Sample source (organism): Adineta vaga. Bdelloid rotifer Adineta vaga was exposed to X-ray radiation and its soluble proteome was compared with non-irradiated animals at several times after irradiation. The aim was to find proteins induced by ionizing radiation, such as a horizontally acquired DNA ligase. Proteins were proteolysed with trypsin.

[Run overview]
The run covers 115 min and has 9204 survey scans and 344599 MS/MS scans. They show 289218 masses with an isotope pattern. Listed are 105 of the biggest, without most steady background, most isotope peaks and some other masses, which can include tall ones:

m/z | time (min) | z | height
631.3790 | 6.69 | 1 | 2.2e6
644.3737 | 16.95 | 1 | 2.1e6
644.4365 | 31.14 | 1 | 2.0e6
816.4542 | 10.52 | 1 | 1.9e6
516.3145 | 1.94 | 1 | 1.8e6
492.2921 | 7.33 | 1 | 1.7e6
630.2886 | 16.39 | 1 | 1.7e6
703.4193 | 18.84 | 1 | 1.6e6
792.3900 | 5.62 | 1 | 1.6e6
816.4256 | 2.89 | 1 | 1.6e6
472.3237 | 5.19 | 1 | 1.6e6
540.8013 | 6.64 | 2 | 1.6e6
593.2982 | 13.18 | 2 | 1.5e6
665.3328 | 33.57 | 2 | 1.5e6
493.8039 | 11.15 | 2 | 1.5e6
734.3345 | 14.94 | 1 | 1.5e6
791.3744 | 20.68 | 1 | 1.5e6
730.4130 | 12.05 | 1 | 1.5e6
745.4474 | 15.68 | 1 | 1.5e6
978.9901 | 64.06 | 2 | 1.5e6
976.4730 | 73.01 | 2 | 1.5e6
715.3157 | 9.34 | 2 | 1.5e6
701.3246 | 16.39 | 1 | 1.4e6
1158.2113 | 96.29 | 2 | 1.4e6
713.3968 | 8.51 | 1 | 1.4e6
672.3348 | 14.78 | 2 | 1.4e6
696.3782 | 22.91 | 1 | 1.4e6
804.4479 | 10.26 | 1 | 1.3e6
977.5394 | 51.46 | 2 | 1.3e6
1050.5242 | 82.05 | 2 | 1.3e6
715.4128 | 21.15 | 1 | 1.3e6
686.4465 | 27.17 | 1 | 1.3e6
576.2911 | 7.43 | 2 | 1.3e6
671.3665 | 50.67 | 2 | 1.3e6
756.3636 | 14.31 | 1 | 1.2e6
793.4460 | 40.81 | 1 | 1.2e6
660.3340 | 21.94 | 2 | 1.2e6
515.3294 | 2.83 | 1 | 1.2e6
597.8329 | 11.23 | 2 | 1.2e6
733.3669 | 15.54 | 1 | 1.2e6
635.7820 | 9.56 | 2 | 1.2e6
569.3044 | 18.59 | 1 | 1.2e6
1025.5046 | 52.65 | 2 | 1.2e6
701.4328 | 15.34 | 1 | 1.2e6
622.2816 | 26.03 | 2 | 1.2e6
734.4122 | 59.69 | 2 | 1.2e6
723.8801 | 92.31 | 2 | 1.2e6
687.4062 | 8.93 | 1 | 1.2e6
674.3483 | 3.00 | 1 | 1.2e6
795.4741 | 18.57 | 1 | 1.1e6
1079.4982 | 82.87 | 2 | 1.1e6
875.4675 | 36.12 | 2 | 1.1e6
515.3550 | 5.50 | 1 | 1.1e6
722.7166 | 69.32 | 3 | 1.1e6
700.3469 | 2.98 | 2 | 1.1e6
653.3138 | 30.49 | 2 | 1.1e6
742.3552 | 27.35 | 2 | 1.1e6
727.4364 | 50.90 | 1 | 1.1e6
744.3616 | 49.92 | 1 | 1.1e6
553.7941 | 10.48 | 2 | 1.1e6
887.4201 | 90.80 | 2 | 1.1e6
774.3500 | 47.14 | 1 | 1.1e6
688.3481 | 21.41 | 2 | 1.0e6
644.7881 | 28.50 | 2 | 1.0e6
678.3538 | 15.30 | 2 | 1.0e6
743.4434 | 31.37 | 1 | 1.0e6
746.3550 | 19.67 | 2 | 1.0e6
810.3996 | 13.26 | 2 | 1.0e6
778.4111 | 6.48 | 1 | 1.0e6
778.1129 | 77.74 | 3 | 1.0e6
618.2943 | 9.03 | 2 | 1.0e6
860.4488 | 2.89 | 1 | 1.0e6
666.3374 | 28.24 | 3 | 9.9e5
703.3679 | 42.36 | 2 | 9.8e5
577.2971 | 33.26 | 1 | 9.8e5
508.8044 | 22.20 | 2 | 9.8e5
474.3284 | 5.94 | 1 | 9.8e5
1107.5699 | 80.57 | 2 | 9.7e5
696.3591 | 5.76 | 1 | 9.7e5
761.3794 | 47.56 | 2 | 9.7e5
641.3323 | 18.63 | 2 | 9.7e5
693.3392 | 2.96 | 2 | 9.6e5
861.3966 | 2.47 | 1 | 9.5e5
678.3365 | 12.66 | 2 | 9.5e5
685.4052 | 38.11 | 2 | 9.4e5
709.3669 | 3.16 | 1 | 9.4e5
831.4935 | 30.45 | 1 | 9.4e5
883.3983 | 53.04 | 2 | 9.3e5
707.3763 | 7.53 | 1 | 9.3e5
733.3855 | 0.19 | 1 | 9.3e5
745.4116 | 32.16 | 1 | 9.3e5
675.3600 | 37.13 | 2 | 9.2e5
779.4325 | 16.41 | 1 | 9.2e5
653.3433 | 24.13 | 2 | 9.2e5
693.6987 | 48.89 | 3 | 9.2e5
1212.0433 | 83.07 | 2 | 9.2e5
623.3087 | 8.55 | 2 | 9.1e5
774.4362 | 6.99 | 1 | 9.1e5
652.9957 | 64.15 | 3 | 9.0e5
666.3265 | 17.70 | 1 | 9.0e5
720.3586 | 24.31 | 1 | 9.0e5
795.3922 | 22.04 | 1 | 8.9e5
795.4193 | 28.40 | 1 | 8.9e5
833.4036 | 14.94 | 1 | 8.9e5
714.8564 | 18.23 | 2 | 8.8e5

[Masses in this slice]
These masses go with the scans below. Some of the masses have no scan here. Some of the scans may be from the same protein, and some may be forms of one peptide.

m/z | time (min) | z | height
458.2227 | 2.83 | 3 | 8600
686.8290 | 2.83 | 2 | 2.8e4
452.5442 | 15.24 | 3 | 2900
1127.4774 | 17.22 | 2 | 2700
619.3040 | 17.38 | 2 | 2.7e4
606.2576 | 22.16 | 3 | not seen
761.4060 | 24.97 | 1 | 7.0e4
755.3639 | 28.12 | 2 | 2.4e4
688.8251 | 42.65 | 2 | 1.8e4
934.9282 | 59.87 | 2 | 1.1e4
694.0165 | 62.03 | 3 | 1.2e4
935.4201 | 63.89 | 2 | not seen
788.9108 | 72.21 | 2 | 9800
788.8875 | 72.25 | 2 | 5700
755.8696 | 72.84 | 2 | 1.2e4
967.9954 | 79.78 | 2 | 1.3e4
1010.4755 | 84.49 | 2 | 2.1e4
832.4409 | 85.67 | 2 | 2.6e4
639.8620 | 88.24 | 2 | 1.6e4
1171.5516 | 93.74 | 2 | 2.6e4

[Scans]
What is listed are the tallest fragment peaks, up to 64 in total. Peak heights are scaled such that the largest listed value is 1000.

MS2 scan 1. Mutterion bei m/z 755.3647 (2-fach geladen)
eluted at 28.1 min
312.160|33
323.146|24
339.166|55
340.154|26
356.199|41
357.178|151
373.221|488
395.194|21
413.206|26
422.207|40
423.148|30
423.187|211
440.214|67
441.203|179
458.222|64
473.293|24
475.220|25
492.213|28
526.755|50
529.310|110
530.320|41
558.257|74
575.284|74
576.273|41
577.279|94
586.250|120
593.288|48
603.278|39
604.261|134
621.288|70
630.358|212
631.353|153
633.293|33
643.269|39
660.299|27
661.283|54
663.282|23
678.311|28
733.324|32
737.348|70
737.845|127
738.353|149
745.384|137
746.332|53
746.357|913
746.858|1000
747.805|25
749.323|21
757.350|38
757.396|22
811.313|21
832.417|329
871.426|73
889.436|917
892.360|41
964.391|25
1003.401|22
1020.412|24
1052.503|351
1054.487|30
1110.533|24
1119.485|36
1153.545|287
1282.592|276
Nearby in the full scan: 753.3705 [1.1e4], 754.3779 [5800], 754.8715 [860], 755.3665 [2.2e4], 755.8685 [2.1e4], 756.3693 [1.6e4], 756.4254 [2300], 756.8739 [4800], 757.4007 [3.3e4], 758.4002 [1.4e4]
Explained peaks:
339.166 b3-H2O
340.154 b3-NH3
357.178 b3
423.148 internal YGSD
440.214 b4-H2O
441.203 b4-NH3
458.222 b4
526.755 y10²⁺
529.310 y5
577.279 y11²⁺
603.278 b5-H2O
604.261 b5-NH3
621.288 b5
630.358 y6
660.299 b6-H2O
661.283 b6-NH3
678.311 b6
745.384 y7
746.357 prec-H2O²⁺
746.858 prec-H2O²⁺ iso1
832.417 y8
871.426 y9-H2O
889.436 y9
964.391 b9-NH3
1052.503 y10
1153.545 y11
1282.592 y12
Rank 1: QVETYGSDTGIPSR (firm)
Source protein: Peptidyl-prolyl cis-trans isomerase (EDS130_LOCUS31622, A0A815F237, Adineta ricciae)

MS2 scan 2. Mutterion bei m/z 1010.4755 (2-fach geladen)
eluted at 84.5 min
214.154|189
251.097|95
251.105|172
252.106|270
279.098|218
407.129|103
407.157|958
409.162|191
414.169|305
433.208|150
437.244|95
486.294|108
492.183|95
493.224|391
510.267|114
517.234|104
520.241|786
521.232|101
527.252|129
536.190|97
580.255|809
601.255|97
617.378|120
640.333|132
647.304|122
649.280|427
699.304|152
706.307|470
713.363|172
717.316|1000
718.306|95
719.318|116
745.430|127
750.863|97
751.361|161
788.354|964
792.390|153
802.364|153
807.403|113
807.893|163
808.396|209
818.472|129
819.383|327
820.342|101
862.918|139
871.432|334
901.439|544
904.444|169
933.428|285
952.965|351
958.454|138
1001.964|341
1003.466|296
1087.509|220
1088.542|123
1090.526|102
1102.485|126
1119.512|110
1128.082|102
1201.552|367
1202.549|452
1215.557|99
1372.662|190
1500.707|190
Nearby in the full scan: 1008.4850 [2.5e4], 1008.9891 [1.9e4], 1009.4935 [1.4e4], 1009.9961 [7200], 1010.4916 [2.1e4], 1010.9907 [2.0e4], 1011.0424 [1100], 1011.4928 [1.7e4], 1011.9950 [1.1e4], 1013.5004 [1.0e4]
Explained peaks:
251.105 a2
279.098 b2
407.157 b3
493.224 y3
520.241 b4
580.255 y4
649.280 b5
699.304 y5-H2O
706.307 b6
717.316 y5
750.863 y12²⁺
751.361 y12²⁺ iso1
788.354 y6
802.364 b7-NH3
807.403 y13²⁺
819.383 b7
862.918 y14-NH3²⁺
871.432 y14²⁺
901.439 y7
933.428 b8
952.965 y15²⁺
1001.964 prec-NH3²⁺
1087.509 y8
1102.485 b9-NH3
1119.512 b9
1201.552 y9
1202.549 y9 iso1
1215.557 b10-NH3
1500.707 y12
Rank 1: DYQLEGLNWLAHSWC[Carbamidomethyl]K (firm)
Source protein: DNA helicase (XAT740_LOCUS34800, A0A815M223, Adineta ricciae)

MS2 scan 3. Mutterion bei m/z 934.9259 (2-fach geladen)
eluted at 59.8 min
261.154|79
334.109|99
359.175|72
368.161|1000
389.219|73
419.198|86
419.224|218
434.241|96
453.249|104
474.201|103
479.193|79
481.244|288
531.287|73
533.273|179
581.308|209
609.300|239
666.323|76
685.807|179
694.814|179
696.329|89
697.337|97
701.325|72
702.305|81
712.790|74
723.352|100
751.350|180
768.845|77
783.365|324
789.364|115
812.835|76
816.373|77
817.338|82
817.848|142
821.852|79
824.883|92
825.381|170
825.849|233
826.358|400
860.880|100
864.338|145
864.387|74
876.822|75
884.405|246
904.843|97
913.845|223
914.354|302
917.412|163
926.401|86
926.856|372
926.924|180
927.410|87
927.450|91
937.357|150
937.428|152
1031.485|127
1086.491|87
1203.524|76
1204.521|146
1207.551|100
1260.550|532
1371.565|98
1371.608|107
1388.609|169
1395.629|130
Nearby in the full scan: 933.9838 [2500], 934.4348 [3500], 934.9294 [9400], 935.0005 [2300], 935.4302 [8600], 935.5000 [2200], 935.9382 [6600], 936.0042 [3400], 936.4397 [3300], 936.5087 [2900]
Explained peaks:
261.154 y3
368.161 b3
389.219 internal FLQ
419.224 y5
453.249 a4
481.244 b4
533.273 y6
581.308 a5
609.300 b5
666.323 b6
685.807 y14-H2O²⁺
694.814 y14²⁺
696.329 y7
723.352 b7
751.350 y15²⁺
783.365 y8
816.373 y16-NH3²⁺
824.883 y16²⁺
825.381 y16²⁺ iso1
884.405 y9
926.401 prec-NH3²⁺
1031.485 y10
1086.491 b10
1203.524 y12
1260.550 y13
1371.565 y14-NH3
1388.609 y14
Rank 1: GYFLQGGDFTSYNGTGGK (firm)
Source protein: Peptidyl-prolyl cis-trans isomerase (EDS130_LOCUS31622, A0A815F237, Adineta ricciae)

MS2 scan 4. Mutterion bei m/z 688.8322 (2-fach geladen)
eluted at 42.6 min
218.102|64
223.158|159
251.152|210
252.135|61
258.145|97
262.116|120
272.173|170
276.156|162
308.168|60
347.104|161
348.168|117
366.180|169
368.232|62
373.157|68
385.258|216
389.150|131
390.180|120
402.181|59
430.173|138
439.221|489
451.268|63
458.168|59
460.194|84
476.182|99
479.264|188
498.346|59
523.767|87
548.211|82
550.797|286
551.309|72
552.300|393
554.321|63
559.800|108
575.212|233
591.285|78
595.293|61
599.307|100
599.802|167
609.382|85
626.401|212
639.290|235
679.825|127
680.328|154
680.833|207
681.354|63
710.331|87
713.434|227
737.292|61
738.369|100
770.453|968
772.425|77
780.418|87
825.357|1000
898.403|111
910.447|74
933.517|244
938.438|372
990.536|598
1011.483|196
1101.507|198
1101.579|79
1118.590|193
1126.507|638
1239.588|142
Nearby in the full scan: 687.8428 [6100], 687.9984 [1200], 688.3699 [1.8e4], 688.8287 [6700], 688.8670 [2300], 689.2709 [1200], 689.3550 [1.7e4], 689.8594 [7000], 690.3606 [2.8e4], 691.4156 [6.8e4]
Explained peaks:
223.158 a2
251.152 b2
258.145 y2-H2O
276.156 y2
347.104 internal C[Carbamidomethyl]AD
348.168 b3-H2O
366.180 b3
389.150 internal DLC[Carbamidomethyl]
439.221 y3
451.268 a4
479.264 b4
552.300 y4
639.290 b5
679.825 prec-H2O²⁺
680.328 prec-NH3²⁺
680.833 prec-NH3²⁺ iso1
710.331 b6
738.369 y6
825.357 b7
898.403 y7
910.447 a8
938.438 b8
1011.483 y8
1101.507 b9
1126.507 y9
1239.588 y10
Rank 1: HLDLC[Carbamidomethyl]ADIYEK (firm)
Source protein: Uncharacterized protein (EDS130_LOCUS6357, A0A813URQ7, Adineta ricciae)

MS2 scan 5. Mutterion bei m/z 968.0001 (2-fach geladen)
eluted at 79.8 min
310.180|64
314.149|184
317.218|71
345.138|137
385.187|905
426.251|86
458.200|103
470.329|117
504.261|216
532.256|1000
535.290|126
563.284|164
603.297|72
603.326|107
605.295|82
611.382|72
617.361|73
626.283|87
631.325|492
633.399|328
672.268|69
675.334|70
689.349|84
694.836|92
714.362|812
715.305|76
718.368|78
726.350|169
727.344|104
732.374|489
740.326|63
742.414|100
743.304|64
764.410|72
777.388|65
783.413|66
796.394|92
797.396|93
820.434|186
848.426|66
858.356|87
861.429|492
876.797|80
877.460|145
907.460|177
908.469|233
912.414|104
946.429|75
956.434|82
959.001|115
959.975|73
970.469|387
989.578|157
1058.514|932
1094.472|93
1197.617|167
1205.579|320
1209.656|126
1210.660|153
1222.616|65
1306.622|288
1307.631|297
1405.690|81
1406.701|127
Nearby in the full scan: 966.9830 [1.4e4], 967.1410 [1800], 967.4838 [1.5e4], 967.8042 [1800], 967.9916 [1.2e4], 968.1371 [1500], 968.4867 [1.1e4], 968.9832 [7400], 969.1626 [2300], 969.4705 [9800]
Explained peaks:
310.180 y2
535.290 a5
563.284 b5
633.399 y5
726.350 b6
946.429 b8
959.001 prec-H2O²⁺
989.578 y8
1209.656 y10
1210.660 y10 iso1
Rank 1: SYLQAYGYENIPLLYK (good)
Source protein: Uncharacterized protein (EDS130_LOCUS6357, A0A813URQ7, Adineta ricciae)
Probably mixed in: NQNTPQLC[Carbamidomethyl]PYGLYAEQLSGTAFTAPR/3 at m/z 966.47, with b4 458.200, b7 796.394, y8 820.434, y9 907.460, b8 956.434

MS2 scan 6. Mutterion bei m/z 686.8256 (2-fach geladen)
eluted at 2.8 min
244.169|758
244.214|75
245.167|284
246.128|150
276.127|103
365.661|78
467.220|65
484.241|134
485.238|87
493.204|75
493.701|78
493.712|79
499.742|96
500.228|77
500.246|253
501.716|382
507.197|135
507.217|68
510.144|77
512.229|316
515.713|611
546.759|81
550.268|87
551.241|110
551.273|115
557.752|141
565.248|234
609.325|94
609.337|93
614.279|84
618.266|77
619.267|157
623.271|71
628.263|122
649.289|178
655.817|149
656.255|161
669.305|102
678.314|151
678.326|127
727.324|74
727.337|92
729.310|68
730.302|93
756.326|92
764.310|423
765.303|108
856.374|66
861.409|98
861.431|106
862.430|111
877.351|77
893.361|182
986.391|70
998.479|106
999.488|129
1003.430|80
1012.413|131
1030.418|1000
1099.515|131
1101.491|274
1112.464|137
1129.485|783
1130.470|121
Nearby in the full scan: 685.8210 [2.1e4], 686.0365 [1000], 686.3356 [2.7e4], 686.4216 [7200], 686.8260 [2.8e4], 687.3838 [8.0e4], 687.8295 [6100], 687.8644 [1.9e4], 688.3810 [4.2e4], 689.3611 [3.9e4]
Explained peaks:
244.169 y2
246.128 a2
499.742 y8²⁺
512.229 b4
515.713 b8²⁺
550.268 y9²⁺
565.248 b9²⁺
609.337 y5
649.289 b5
678.314 prec-NH3²⁺
764.310 b6
861.431 y7
862.430 y7 iso1
893.361 b7
998.479 y8
999.488 y8 iso1
1012.413 b8-H2O
1030.418 b8
1099.515 y9
1101.491 a9
1129.485 b9
Rank 1: C[Carbamidomethyl]LTHHDEHVPK (firm)
Source protein: Uncharacterized protein (EDS130_LOCUS32354, A0A815G3W5, Adineta ricciae)

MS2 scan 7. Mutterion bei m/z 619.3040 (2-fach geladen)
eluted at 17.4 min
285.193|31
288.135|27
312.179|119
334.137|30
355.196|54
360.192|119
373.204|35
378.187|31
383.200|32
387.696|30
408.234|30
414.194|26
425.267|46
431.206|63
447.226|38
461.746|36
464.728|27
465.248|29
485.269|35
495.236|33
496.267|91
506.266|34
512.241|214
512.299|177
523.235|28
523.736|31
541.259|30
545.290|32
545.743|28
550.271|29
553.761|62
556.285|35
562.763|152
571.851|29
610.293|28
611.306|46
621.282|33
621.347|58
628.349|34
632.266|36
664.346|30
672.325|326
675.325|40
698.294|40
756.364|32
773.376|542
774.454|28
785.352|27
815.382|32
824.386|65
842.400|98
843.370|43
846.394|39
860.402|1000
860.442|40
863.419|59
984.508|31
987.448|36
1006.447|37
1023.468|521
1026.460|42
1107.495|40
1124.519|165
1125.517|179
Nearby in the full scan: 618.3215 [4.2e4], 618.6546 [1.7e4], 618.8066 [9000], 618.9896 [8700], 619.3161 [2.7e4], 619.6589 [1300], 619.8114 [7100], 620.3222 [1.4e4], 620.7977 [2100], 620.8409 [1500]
Explained peaks:
312.179 y2
360.192 b3-H2O
378.187 y6-H2O²⁺
408.234 y3-NH3
425.267 y3
447.226 b4-H2O
512.241 y8²⁺
512.299 y4
523.235 b9-H2O²⁺
523.736 b9-H2O²⁺ iso1
553.761 y9-H2O²⁺
562.763 y9²⁺
610.293 prec-H2O²⁺
672.325 y5
773.376 y6
842.400 y7-H2O
843.370 y7-NH3
860.402 y7
1006.447 y8-NH3
1023.468 y8
1107.495 y9-NH3
1124.519 y9
1125.517 y9 iso1
Rank 1: LTYSTC[Carbamidomethyl]SIHR (firm)
Source protein: SAM-dependent MTase RsmB/NOP-type domain-containing protein (XAT740_LOCUS55991, A0A816F121, Adineta ricciae)

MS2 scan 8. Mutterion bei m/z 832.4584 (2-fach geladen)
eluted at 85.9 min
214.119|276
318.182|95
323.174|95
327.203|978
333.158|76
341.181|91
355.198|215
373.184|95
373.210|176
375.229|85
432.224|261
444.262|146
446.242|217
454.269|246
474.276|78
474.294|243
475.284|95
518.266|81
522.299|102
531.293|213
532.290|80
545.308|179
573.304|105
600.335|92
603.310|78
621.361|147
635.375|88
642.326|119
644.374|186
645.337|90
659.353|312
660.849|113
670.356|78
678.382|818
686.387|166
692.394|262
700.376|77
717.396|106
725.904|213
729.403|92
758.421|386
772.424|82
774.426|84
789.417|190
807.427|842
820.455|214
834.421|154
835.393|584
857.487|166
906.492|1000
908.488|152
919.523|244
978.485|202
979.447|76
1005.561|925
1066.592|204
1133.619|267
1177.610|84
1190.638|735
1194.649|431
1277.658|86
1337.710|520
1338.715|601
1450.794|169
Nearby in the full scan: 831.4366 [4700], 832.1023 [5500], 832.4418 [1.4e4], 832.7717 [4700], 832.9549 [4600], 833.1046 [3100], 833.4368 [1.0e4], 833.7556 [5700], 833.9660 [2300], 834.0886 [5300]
Explained peaks:
214.119 b2
318.182 internal IFG
327.203 b3
333.158 internal FGQ
432.224 internal FGQV
446.242 internal IFGQ
474.276 b4
474.294 y4
531.293 b5
621.361 y5
642.326 b6-NH3
659.353 b6
660.849 y12-NH3²⁺
678.382 y6
717.396 y13-NH3²⁺
725.904 y13²⁺
758.421 b7
789.417 y7-H2O
807.427 y7
857.487 b8
906.492 y8
1005.561 y9
1133.619 y10
1337.710 y12
1338.715 y12 iso1
1450.794 y13
Rank 1: NVIFGQVVEGFDVIK (firm)
Source protein: Peptidyl-prolyl cis-trans isomerase (EDS130_LOCUS31622, A0A815F237, Adineta ricciae)
Probably mixed in: KIMEAIFDLLGEER/2 at m/z 832.44, with b5 573.304, y5 603.310, b6 686.387, y8 978.485

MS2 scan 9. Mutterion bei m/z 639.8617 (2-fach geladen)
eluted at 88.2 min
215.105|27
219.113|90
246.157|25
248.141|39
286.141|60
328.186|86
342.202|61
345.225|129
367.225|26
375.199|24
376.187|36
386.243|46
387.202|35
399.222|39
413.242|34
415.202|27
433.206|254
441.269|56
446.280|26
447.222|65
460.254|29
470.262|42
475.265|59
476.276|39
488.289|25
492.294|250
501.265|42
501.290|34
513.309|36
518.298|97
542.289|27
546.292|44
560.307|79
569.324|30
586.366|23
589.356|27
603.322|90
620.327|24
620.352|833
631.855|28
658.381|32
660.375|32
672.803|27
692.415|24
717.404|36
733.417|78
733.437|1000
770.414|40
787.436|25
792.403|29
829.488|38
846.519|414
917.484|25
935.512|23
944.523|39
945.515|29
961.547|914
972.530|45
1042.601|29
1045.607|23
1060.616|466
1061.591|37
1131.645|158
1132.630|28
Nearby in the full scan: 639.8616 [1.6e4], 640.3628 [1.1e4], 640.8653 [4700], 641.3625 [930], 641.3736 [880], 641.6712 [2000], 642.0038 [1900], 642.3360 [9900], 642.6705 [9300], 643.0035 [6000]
Explained peaks:
215.105 internal VD
219.113 b2
246.157 y2
286.141 internal AVD
328.186 internal VDL
342.202 internal DLL
345.225 y3
367.225 y6²⁺
399.222 internal AVDL
415.202 b4-H2O
433.206 b4
441.269 internal VDLL
470.262 internal DLLQ
475.265 y4-NH3
488.289 internal LQFV
492.294 y4
518.298 a5
546.292 b5
603.322 y5-NH3
620.352 y5
733.437 y6
770.414 b7-NH3
787.436 b7
829.488 y7-NH3
846.519 y7
917.484 b8-NH3
944.523 y8-NH3
961.547 y8
1042.601 y9-H2O
1060.616 y9
1131.645 y10
Rank 1: FAVDLLQFVAR (firm)
Source protein: Uncharacterized protein (EDS130_LOCUS32354, A0A815G3W5, Adineta ricciae)

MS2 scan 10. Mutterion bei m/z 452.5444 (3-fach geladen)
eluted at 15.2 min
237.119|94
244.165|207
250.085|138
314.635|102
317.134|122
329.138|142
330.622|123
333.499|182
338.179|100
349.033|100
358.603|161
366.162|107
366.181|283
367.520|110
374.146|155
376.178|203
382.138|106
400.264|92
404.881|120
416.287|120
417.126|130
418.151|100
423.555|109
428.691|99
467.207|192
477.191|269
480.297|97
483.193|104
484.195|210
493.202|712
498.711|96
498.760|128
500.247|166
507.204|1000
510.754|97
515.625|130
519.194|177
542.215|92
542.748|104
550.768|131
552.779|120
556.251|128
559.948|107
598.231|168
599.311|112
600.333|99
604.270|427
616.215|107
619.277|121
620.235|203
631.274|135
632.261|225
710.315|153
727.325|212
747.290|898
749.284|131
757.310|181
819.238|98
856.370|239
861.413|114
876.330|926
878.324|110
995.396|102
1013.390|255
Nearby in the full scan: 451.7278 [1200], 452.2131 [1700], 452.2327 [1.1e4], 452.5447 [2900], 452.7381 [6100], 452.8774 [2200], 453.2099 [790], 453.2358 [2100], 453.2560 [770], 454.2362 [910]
Explained peaks:
244.165 y2
333.499 y8³⁺
374.146 b6²⁺
382.138 internal HDE
477.191 b4-H2O
480.297 y4
507.204 b8²⁺
519.194 internal HHDE
604.270 a5
632.261 b5
747.290 b6
861.413 y7
876.330 b7
995.396 b8-H2O
1013.390 b8
Rank 1: C[Pyro-carbamidomethyl]LTHHDEHVPK (speculative)
Source protein: Uncharacterized protein (EDS130_LOCUS32354, A0A815G3W5, Adineta ricciae), if the peptide is right

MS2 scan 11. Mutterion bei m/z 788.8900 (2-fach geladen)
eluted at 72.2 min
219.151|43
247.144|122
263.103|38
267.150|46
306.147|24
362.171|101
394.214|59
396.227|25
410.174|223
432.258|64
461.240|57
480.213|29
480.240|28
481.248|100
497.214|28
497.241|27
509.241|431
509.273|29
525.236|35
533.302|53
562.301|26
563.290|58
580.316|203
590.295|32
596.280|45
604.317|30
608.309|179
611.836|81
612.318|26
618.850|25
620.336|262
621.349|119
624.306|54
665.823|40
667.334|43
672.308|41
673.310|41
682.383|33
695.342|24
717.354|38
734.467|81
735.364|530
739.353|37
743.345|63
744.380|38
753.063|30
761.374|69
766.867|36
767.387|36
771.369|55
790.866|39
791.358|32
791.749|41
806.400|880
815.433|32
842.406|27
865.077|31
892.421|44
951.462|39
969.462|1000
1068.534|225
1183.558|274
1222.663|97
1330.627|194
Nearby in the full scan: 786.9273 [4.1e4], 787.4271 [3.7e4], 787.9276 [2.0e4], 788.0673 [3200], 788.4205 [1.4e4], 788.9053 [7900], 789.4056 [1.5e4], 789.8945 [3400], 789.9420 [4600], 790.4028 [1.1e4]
Explained peaks:
219.151 a2
247.144 b2
263.103 internal FD
362.171 internal FDV
394.214 b3
410.174 internal FFD
432.258 y4
481.248 a4
509.241 b4
525.236 internal FDVY
533.302 y5
580.316 a5
590.295 b5-H2O
608.309 b5
620.336 y6
665.823 y12²⁺
717.354 y7-H2O
735.364 y7
739.353 y13²⁺
771.369 b6
806.400 y8
842.406 b7
951.462 y9-H2O
969.462 y9
1068.534 y10
1183.558 y11
1330.627 y12
Rank 1: VFFDVYADSTSLGR (firm)
Source protein: Peptidyl-prolyl cis-trans isomerase (EDS130_LOCUS31622, A0A815F237, Adineta ricciae)

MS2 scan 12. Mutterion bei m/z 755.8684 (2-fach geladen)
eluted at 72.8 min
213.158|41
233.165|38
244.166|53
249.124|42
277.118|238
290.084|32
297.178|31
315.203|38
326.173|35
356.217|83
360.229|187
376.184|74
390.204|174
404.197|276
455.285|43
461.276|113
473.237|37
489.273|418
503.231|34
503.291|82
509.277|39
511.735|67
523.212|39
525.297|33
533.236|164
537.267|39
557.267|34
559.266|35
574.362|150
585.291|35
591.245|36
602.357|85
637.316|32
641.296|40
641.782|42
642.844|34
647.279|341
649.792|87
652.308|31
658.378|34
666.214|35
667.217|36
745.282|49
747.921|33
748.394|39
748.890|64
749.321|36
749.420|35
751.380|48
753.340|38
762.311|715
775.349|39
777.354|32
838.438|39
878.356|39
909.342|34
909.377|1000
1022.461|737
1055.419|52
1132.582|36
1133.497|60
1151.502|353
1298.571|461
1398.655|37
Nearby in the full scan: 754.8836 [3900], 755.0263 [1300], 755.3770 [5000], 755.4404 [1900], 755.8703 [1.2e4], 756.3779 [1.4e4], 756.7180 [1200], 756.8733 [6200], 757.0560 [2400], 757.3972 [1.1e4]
Explained peaks:
213.158 b2
244.166 y2
249.124 internal FE-CO
277.118 internal FE
360.229 b3
376.184 internal VFE
390.204 internal FEL
404.197 y3
461.276 a4
489.273 b4
511.735 y8²⁺
533.236 y4
537.267 internal FELF
574.362 a5
602.357 b5
647.279 y5
649.792 y10²⁺
745.282 y6-NH3
749.420 b6
762.311 y6
909.377 y7
1022.461 y8
1133.497 y9-H2O
1151.502 y9
1298.571 y10
Rank 1: IVFELFDNEC[Carbamidomethyl]PK (firm)
Source protein: Peptidyl-prolyl cis-trans isomerase (EDS130_LOCUS31622, A0A815F237, Adineta ricciae)

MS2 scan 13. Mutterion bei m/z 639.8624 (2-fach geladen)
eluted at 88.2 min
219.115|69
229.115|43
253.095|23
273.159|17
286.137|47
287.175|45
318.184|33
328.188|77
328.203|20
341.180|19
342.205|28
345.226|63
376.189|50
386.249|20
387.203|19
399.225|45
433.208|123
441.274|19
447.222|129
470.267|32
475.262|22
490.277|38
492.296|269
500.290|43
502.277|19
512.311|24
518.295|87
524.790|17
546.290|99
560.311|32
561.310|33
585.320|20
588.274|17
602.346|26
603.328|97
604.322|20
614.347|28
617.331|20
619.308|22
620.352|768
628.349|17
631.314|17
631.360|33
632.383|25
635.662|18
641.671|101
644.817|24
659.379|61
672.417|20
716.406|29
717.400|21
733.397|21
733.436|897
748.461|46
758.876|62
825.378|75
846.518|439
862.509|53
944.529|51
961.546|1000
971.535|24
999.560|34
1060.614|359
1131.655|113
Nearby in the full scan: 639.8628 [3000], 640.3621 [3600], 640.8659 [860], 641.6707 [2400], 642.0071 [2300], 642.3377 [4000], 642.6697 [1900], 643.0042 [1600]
Same precursor as scan 9 and at about the same time. Recurring here: scan 9's y3, y4, y5, y6, y7, y8, y9 and y10.
Explained peaks:
219.115 b2
318.184 b3
328.188 internal VDL
328.203 y3-NH3
342.205 internal DLL
345.226 y3
399.225 internal AVDL
433.208 b4
441.274 internal VDLL
475.262 y4-NH3
492.296 y4
518.295 a5
546.290 b5
603.328 y5-NH3
620.352 y5
631.360 prec-NH3²⁺
659.379 b6
716.406 y6-NH3
733.436 y6
846.518 y7
944.529 y8-NH3
961.546 y8
1060.614 y9
1131.655 y10
Rank 1: FAVDLLQFVAR (firm)
Source protein: Uncharacterized protein (EDS130_LOCUS32354, A0A815G3W5, Adineta ricciae)

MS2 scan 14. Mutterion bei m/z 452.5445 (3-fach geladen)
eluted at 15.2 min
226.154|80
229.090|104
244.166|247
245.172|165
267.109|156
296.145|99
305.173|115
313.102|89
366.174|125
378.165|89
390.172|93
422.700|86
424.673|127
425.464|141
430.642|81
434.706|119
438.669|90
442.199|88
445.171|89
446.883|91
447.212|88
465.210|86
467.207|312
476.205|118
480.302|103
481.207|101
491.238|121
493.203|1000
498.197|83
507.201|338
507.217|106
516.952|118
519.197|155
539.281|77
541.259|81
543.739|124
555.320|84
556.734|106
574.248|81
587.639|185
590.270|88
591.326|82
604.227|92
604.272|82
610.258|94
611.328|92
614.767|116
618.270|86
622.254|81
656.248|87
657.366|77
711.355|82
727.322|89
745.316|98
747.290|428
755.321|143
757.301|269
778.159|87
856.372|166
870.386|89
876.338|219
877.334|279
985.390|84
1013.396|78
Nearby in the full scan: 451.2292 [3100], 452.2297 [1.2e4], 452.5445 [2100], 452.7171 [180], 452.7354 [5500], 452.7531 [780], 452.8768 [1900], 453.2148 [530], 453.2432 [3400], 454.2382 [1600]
Explained peaks: none made
Rank 1: none found

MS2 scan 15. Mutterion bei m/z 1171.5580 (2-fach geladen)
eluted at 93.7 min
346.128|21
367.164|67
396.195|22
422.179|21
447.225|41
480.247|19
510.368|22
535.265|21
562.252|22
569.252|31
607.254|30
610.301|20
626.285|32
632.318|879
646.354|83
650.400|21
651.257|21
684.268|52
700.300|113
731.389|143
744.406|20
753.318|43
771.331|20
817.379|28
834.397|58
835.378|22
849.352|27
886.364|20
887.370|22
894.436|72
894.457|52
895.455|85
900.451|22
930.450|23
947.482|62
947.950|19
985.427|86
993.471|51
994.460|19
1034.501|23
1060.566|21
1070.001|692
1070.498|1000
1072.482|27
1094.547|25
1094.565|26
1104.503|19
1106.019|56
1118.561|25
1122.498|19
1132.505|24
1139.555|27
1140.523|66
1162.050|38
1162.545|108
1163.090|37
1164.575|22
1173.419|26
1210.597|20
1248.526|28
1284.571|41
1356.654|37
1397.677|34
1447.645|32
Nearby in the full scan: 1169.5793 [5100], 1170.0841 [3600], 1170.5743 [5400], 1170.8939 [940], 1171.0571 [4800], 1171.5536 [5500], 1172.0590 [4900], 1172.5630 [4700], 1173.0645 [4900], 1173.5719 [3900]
Explained peaks:
422.179 y3
535.265 y4
632.318 y5
731.389 y6
894.457 y7
895.455 y7 iso1
1070.001 y19²⁺
1070.498 y19²⁺ iso1
1094.565 y9
1356.654 y11
Rank 1: TVPGPDMADVFDSIYVPLSC[Carbamidomethyl]R selected as M+3 (good)
Source protein: Uncharacterized protein (EDS130_LOCUS6357, A0A813URQ7, Adineta ricciae)

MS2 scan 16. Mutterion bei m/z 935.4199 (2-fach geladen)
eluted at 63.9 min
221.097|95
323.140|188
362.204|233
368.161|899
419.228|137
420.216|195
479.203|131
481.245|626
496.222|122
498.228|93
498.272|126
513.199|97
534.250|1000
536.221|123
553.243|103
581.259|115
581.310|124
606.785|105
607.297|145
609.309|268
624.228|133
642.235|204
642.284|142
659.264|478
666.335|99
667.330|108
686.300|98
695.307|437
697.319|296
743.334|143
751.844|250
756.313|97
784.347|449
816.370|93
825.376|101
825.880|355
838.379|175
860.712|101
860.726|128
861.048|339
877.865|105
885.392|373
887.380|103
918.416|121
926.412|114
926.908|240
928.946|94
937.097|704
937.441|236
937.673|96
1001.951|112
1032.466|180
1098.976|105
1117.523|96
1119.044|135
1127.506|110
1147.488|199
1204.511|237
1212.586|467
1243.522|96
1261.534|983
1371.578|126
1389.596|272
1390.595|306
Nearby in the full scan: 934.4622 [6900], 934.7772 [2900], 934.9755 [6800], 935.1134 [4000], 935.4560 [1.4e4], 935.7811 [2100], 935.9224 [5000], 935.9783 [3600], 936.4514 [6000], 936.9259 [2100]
Compared with scan 3, the neutral mass is about 0.99 Da heavier. The peaks in common include scan 3's b3, b4, b5, b6 and y5. Moved by the same mass: that scan's y6 to 534.250, y7 to 697.319, y8 to 784.347, y9 to 885.392, y10 to 1032.466.
Explained peaks:
362.204 y4
368.161 b3
419.228 y5
481.245 b4
534.250 y6
581.310 a5
609.309 b5
666.335 b6
686.300 y14-H2O²⁺
695.307 y14²⁺
697.319 y7
743.334 y15-NH3²⁺
751.844 y15²⁺
784.347 y8
816.370 y16-H2O²⁺
825.376 y16²⁺
838.379 b8
885.392 y9
926.412 prec-H2O²⁺
926.908 prec-NH3²⁺
1032.466 y10
1147.488 y11
1204.511 y12
1243.522 y13-H2O
1261.534 y13
1371.578 y14-H2O
1389.596 y14
1390.595 y14 iso1
Rank 1: GYFLQGGDFTSYN[Deamidated]GTGGK (firm)
Source protein: Peptidyl-prolyl cis-trans isomerase (EDS130_LOCUS31622, A0A815F237, Adineta ricciae)

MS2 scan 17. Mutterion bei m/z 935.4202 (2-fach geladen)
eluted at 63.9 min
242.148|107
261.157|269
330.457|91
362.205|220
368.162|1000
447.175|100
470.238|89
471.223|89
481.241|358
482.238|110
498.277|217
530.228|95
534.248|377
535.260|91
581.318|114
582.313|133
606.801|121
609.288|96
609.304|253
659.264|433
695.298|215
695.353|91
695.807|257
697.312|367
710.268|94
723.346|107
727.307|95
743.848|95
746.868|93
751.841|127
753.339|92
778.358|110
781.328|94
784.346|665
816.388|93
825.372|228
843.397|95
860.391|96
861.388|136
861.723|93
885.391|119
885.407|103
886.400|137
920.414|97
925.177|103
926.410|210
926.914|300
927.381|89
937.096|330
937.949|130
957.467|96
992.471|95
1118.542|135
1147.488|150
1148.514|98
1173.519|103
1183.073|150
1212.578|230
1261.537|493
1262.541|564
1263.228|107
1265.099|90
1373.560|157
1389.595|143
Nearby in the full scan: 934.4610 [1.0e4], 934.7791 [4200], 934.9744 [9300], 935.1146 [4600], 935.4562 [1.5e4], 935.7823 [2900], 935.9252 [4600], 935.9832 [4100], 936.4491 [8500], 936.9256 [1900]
The same precursor as scan 16 and at about the same time. The peaks in common include scan 16's y8, y9, y11, y13, y14, y14²⁺, y15²⁺ and y16²⁺.
Explained peaks:
242.148 internal LQ
261.157 y3
362.205 y4
368.162 b3
481.241 b4
534.248 y6
609.304 b5
695.298 y14²⁺
695.353 a7
697.312 y7
723.346 b7
751.841 y15²⁺
784.346 y8
825.372 y16²⁺
885.391 y9
926.410 prec-H2O²⁺
926.914 prec-NH3²⁺
1147.488 y11
1173.519 b11
1261.537 y13
1262.541 y13 iso1
1389.595 y14
Rank 1: GYFLQGGDFTSYN[Deamidated]GTGGK (good)
Source protein: Peptidyl-prolyl cis-trans isomerase (EDS130_LOCUS31622, A0A815F237, Adineta ricciae)

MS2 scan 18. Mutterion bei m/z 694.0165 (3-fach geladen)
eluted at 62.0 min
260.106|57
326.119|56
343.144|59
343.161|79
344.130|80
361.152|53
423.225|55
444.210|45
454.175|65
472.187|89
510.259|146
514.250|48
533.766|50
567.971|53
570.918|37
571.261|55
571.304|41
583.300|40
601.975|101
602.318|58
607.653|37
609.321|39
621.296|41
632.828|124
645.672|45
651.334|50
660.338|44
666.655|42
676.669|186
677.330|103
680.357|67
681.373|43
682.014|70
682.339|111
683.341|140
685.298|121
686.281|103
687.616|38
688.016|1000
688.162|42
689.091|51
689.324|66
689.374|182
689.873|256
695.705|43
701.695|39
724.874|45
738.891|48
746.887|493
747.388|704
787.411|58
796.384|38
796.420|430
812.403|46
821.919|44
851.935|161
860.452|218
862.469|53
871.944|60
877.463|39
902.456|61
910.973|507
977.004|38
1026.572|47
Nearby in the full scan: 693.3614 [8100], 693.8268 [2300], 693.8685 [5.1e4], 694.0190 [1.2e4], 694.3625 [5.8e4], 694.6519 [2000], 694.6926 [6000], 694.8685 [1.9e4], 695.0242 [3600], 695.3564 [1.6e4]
Explained peaks:
260.106 b2
343.144 b3-H2O
343.161 internal QVD
344.130 b3-NH3
361.152 b3
423.225 y3
444.210 internal TQVD
472.187 b4-NH3
510.259 y4
533.766 y9²⁺
571.261 b5-NH3
583.300 y10²⁺
607.653 y16³⁺
609.321 y5
632.828 y11²⁺
651.334 y17³⁺
680.357 y6
685.298 b6-H2O
686.281 b6-NH3
688.016 prec-H2O³⁺
689.374 y12²⁺
689.873 y12²⁺ iso1
746.887 y13²⁺
747.388 y13²⁺ iso1
787.411 y14-H2O²⁺
796.420 y14²⁺
851.935 y15-NH3²⁺
860.452 y15²⁺
902.456 y16-NH3²⁺
910.973 y16²⁺
Rank 1: QMTQVDLVVRDDAVSFEK (firm)
Source protein: Tudor domain-containing protein (OKA104_LOCUS2427, A0A814F5Y1, Adineta steineri)

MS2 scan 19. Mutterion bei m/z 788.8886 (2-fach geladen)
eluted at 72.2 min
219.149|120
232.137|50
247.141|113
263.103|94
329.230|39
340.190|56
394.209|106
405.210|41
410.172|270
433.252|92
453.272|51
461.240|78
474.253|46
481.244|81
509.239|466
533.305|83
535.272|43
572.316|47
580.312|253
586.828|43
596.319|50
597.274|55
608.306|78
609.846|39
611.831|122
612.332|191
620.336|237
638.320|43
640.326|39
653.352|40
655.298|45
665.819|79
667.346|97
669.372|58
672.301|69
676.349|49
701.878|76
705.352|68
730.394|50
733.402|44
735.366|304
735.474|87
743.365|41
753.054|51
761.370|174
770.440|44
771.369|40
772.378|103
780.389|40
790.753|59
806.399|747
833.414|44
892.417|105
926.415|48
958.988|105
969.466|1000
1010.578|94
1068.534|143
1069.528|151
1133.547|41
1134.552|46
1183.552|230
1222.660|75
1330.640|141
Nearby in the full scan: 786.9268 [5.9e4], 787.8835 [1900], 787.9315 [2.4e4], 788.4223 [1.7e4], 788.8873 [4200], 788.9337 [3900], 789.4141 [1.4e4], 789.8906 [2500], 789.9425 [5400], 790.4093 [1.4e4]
Same precursor as scan 11 and at about the same time. The peaks in common include that scan's y6, y7, y8, y9, y10, y11, y12 and y12²⁺.
Explained peaks:
219.149 a2
232.137 y2
247.141 b2
263.103 internal FD
394.209 b3
410.172 internal FFD
481.244 a4
509.239 b4
533.305 y5
580.312 a5
608.306 b5
620.336 y6
665.819 y12²⁺
735.366 y7
771.369 b6
806.399 y8
969.466 y9
1068.534 y10
1069.528 y10 iso1
1183.552 y11
1330.640 y12
Rank 1: VFFDVYADSTSLGR (firm)
Source protein: Peptidyl-prolyl cis-trans isomerase (EDS130_LOCUS31622, A0A815F237, Adineta ricciae)

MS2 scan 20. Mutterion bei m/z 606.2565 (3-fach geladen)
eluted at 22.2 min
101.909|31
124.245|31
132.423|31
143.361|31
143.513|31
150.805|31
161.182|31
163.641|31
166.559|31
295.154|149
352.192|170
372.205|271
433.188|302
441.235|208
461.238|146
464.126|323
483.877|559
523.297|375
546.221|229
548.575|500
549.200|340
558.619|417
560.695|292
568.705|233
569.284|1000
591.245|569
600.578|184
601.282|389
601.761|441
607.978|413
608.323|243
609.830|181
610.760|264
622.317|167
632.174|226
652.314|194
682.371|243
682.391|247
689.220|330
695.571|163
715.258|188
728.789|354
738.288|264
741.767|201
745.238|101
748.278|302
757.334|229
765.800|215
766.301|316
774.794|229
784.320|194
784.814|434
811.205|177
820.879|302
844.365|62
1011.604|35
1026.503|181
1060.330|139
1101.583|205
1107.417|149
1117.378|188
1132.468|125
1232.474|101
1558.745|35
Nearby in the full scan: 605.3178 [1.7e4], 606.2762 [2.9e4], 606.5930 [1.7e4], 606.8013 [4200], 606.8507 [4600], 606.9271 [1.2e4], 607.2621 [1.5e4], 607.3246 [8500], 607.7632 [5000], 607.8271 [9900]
Explained peaks: none made
Rank 1: no peptide assigned

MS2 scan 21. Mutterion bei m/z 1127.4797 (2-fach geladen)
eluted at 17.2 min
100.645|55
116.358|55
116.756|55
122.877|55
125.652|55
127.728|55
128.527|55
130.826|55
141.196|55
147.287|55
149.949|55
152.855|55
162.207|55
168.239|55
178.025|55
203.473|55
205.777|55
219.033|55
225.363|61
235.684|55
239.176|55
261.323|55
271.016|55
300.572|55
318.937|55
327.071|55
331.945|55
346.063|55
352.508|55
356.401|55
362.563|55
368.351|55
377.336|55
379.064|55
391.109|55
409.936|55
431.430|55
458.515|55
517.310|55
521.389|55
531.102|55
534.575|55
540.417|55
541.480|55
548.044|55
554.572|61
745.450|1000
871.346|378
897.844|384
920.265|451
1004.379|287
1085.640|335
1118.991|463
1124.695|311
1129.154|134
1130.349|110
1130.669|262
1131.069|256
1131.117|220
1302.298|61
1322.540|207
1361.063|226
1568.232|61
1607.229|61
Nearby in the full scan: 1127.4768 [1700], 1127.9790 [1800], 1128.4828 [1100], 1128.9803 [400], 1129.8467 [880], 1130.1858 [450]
Explained peaks: none made
Rank 1: unidentified

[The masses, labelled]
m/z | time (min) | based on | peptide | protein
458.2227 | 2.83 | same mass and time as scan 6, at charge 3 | C[Carbamidomethyl]LTHHDEHVPK | Uncharacterized protein (A0A815G3W5)
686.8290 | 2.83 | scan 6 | C[Carbamidomethyl]LTHHDEHVPK | Uncharacterized protein (A0A815G3W5)
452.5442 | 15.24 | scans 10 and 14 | C[Pyro-carbamidomethyl]LTHHDEHVPK (only a guess) | Uncharacterized protein (A0A815G3W5), if the peptide is right
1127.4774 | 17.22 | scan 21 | unknown | -
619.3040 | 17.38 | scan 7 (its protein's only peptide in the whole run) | LTYSTC[Carbamidomethyl]SIHR | SAM-dependent MTase RsmB/NOP-type domain-containing protein (A0A816F121) (rests on one peptide)
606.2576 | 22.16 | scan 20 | unknown | -
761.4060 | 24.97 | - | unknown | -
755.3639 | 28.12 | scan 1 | QVETYGSDTGIPSR | Peptidyl-prolyl cis-trans isomerase (A0A815F237)
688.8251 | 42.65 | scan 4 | HLDLC[Carbamidomethyl]ADIYEK | Uncharacterized protein (A0A813URQ7)
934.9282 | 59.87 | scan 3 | GYFLQGGDFTSYNGTGGK | Peptidyl-prolyl cis-trans isomerase (A0A815F237)
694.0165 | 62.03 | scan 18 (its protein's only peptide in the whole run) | QMTQVDLVVRDDAVSFEK | Tudor domain-containing protein (A0A814F5Y1) (rests on one peptide)
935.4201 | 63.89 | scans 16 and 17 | GYFLQGGDFTSYN[Deamidated]GTGGK | Peptidyl-prolyl cis-trans isomerase (A0A815F237)
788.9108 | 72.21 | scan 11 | VFFDVYADSTSLGR | Peptidyl-prolyl cis-trans isomerase (A0A815F237)
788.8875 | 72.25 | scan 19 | VFFDVYADSTSLGR | Peptidyl-prolyl cis-trans isomerase (A0A815F237)
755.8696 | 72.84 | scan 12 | IVFELFDNEC[Carbamidomethyl]PK | Peptidyl-prolyl cis-trans isomerase (A0A815F237)
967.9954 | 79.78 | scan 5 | SYLQAYGYENIPLLYK | Uncharacterized protein (A0A813URQ7)
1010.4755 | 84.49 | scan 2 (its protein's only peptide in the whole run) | DYQLEGLNWLAHSWC[Carbamidomethyl]K | DNA helicase (A0A815M223) (rests on one peptide)
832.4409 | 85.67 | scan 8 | NVIFGQVVEGFDVIK | Peptidyl-prolyl cis-trans isomerase (A0A815F237)
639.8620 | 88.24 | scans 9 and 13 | FAVDLLQFVAR | Uncharacterized protein (A0A815G3W5)
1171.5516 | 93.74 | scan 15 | TVPGPDMADVFDSIYVPLSC[Carbamidomethyl]R selected as M+3 | Uncharacterized protein (A0A813URQ7)

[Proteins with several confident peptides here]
- Scans 1, 3, 8, 11, 12, 16, 17 and 19: 5 peptides of Peptidyl-prolyl cis-trans isomerase (EDS130_LOCUS31622, A0A815F237, Adineta ricciae). These scans cover residues 6-31, 59-76 and 126-154 of its 164 residues.
- Scans 4, 5 and 15: 3 peptides of Uncharacterized protein (EDS130_LOCUS6357, A0A813URQ7, Adineta ricciae). These scans cover residues 344-354, 422-437 and 510-530 of its 896 residues.
- Scans 6, 9 and 13: 2 peptides of Uncharacterized protein (EDS130_LOCUS32354, A0A815G3W5, Adineta ricciae). These scans cover residues 302-312 and 348-358 of its 416 residues. Scan 10 may belong here too.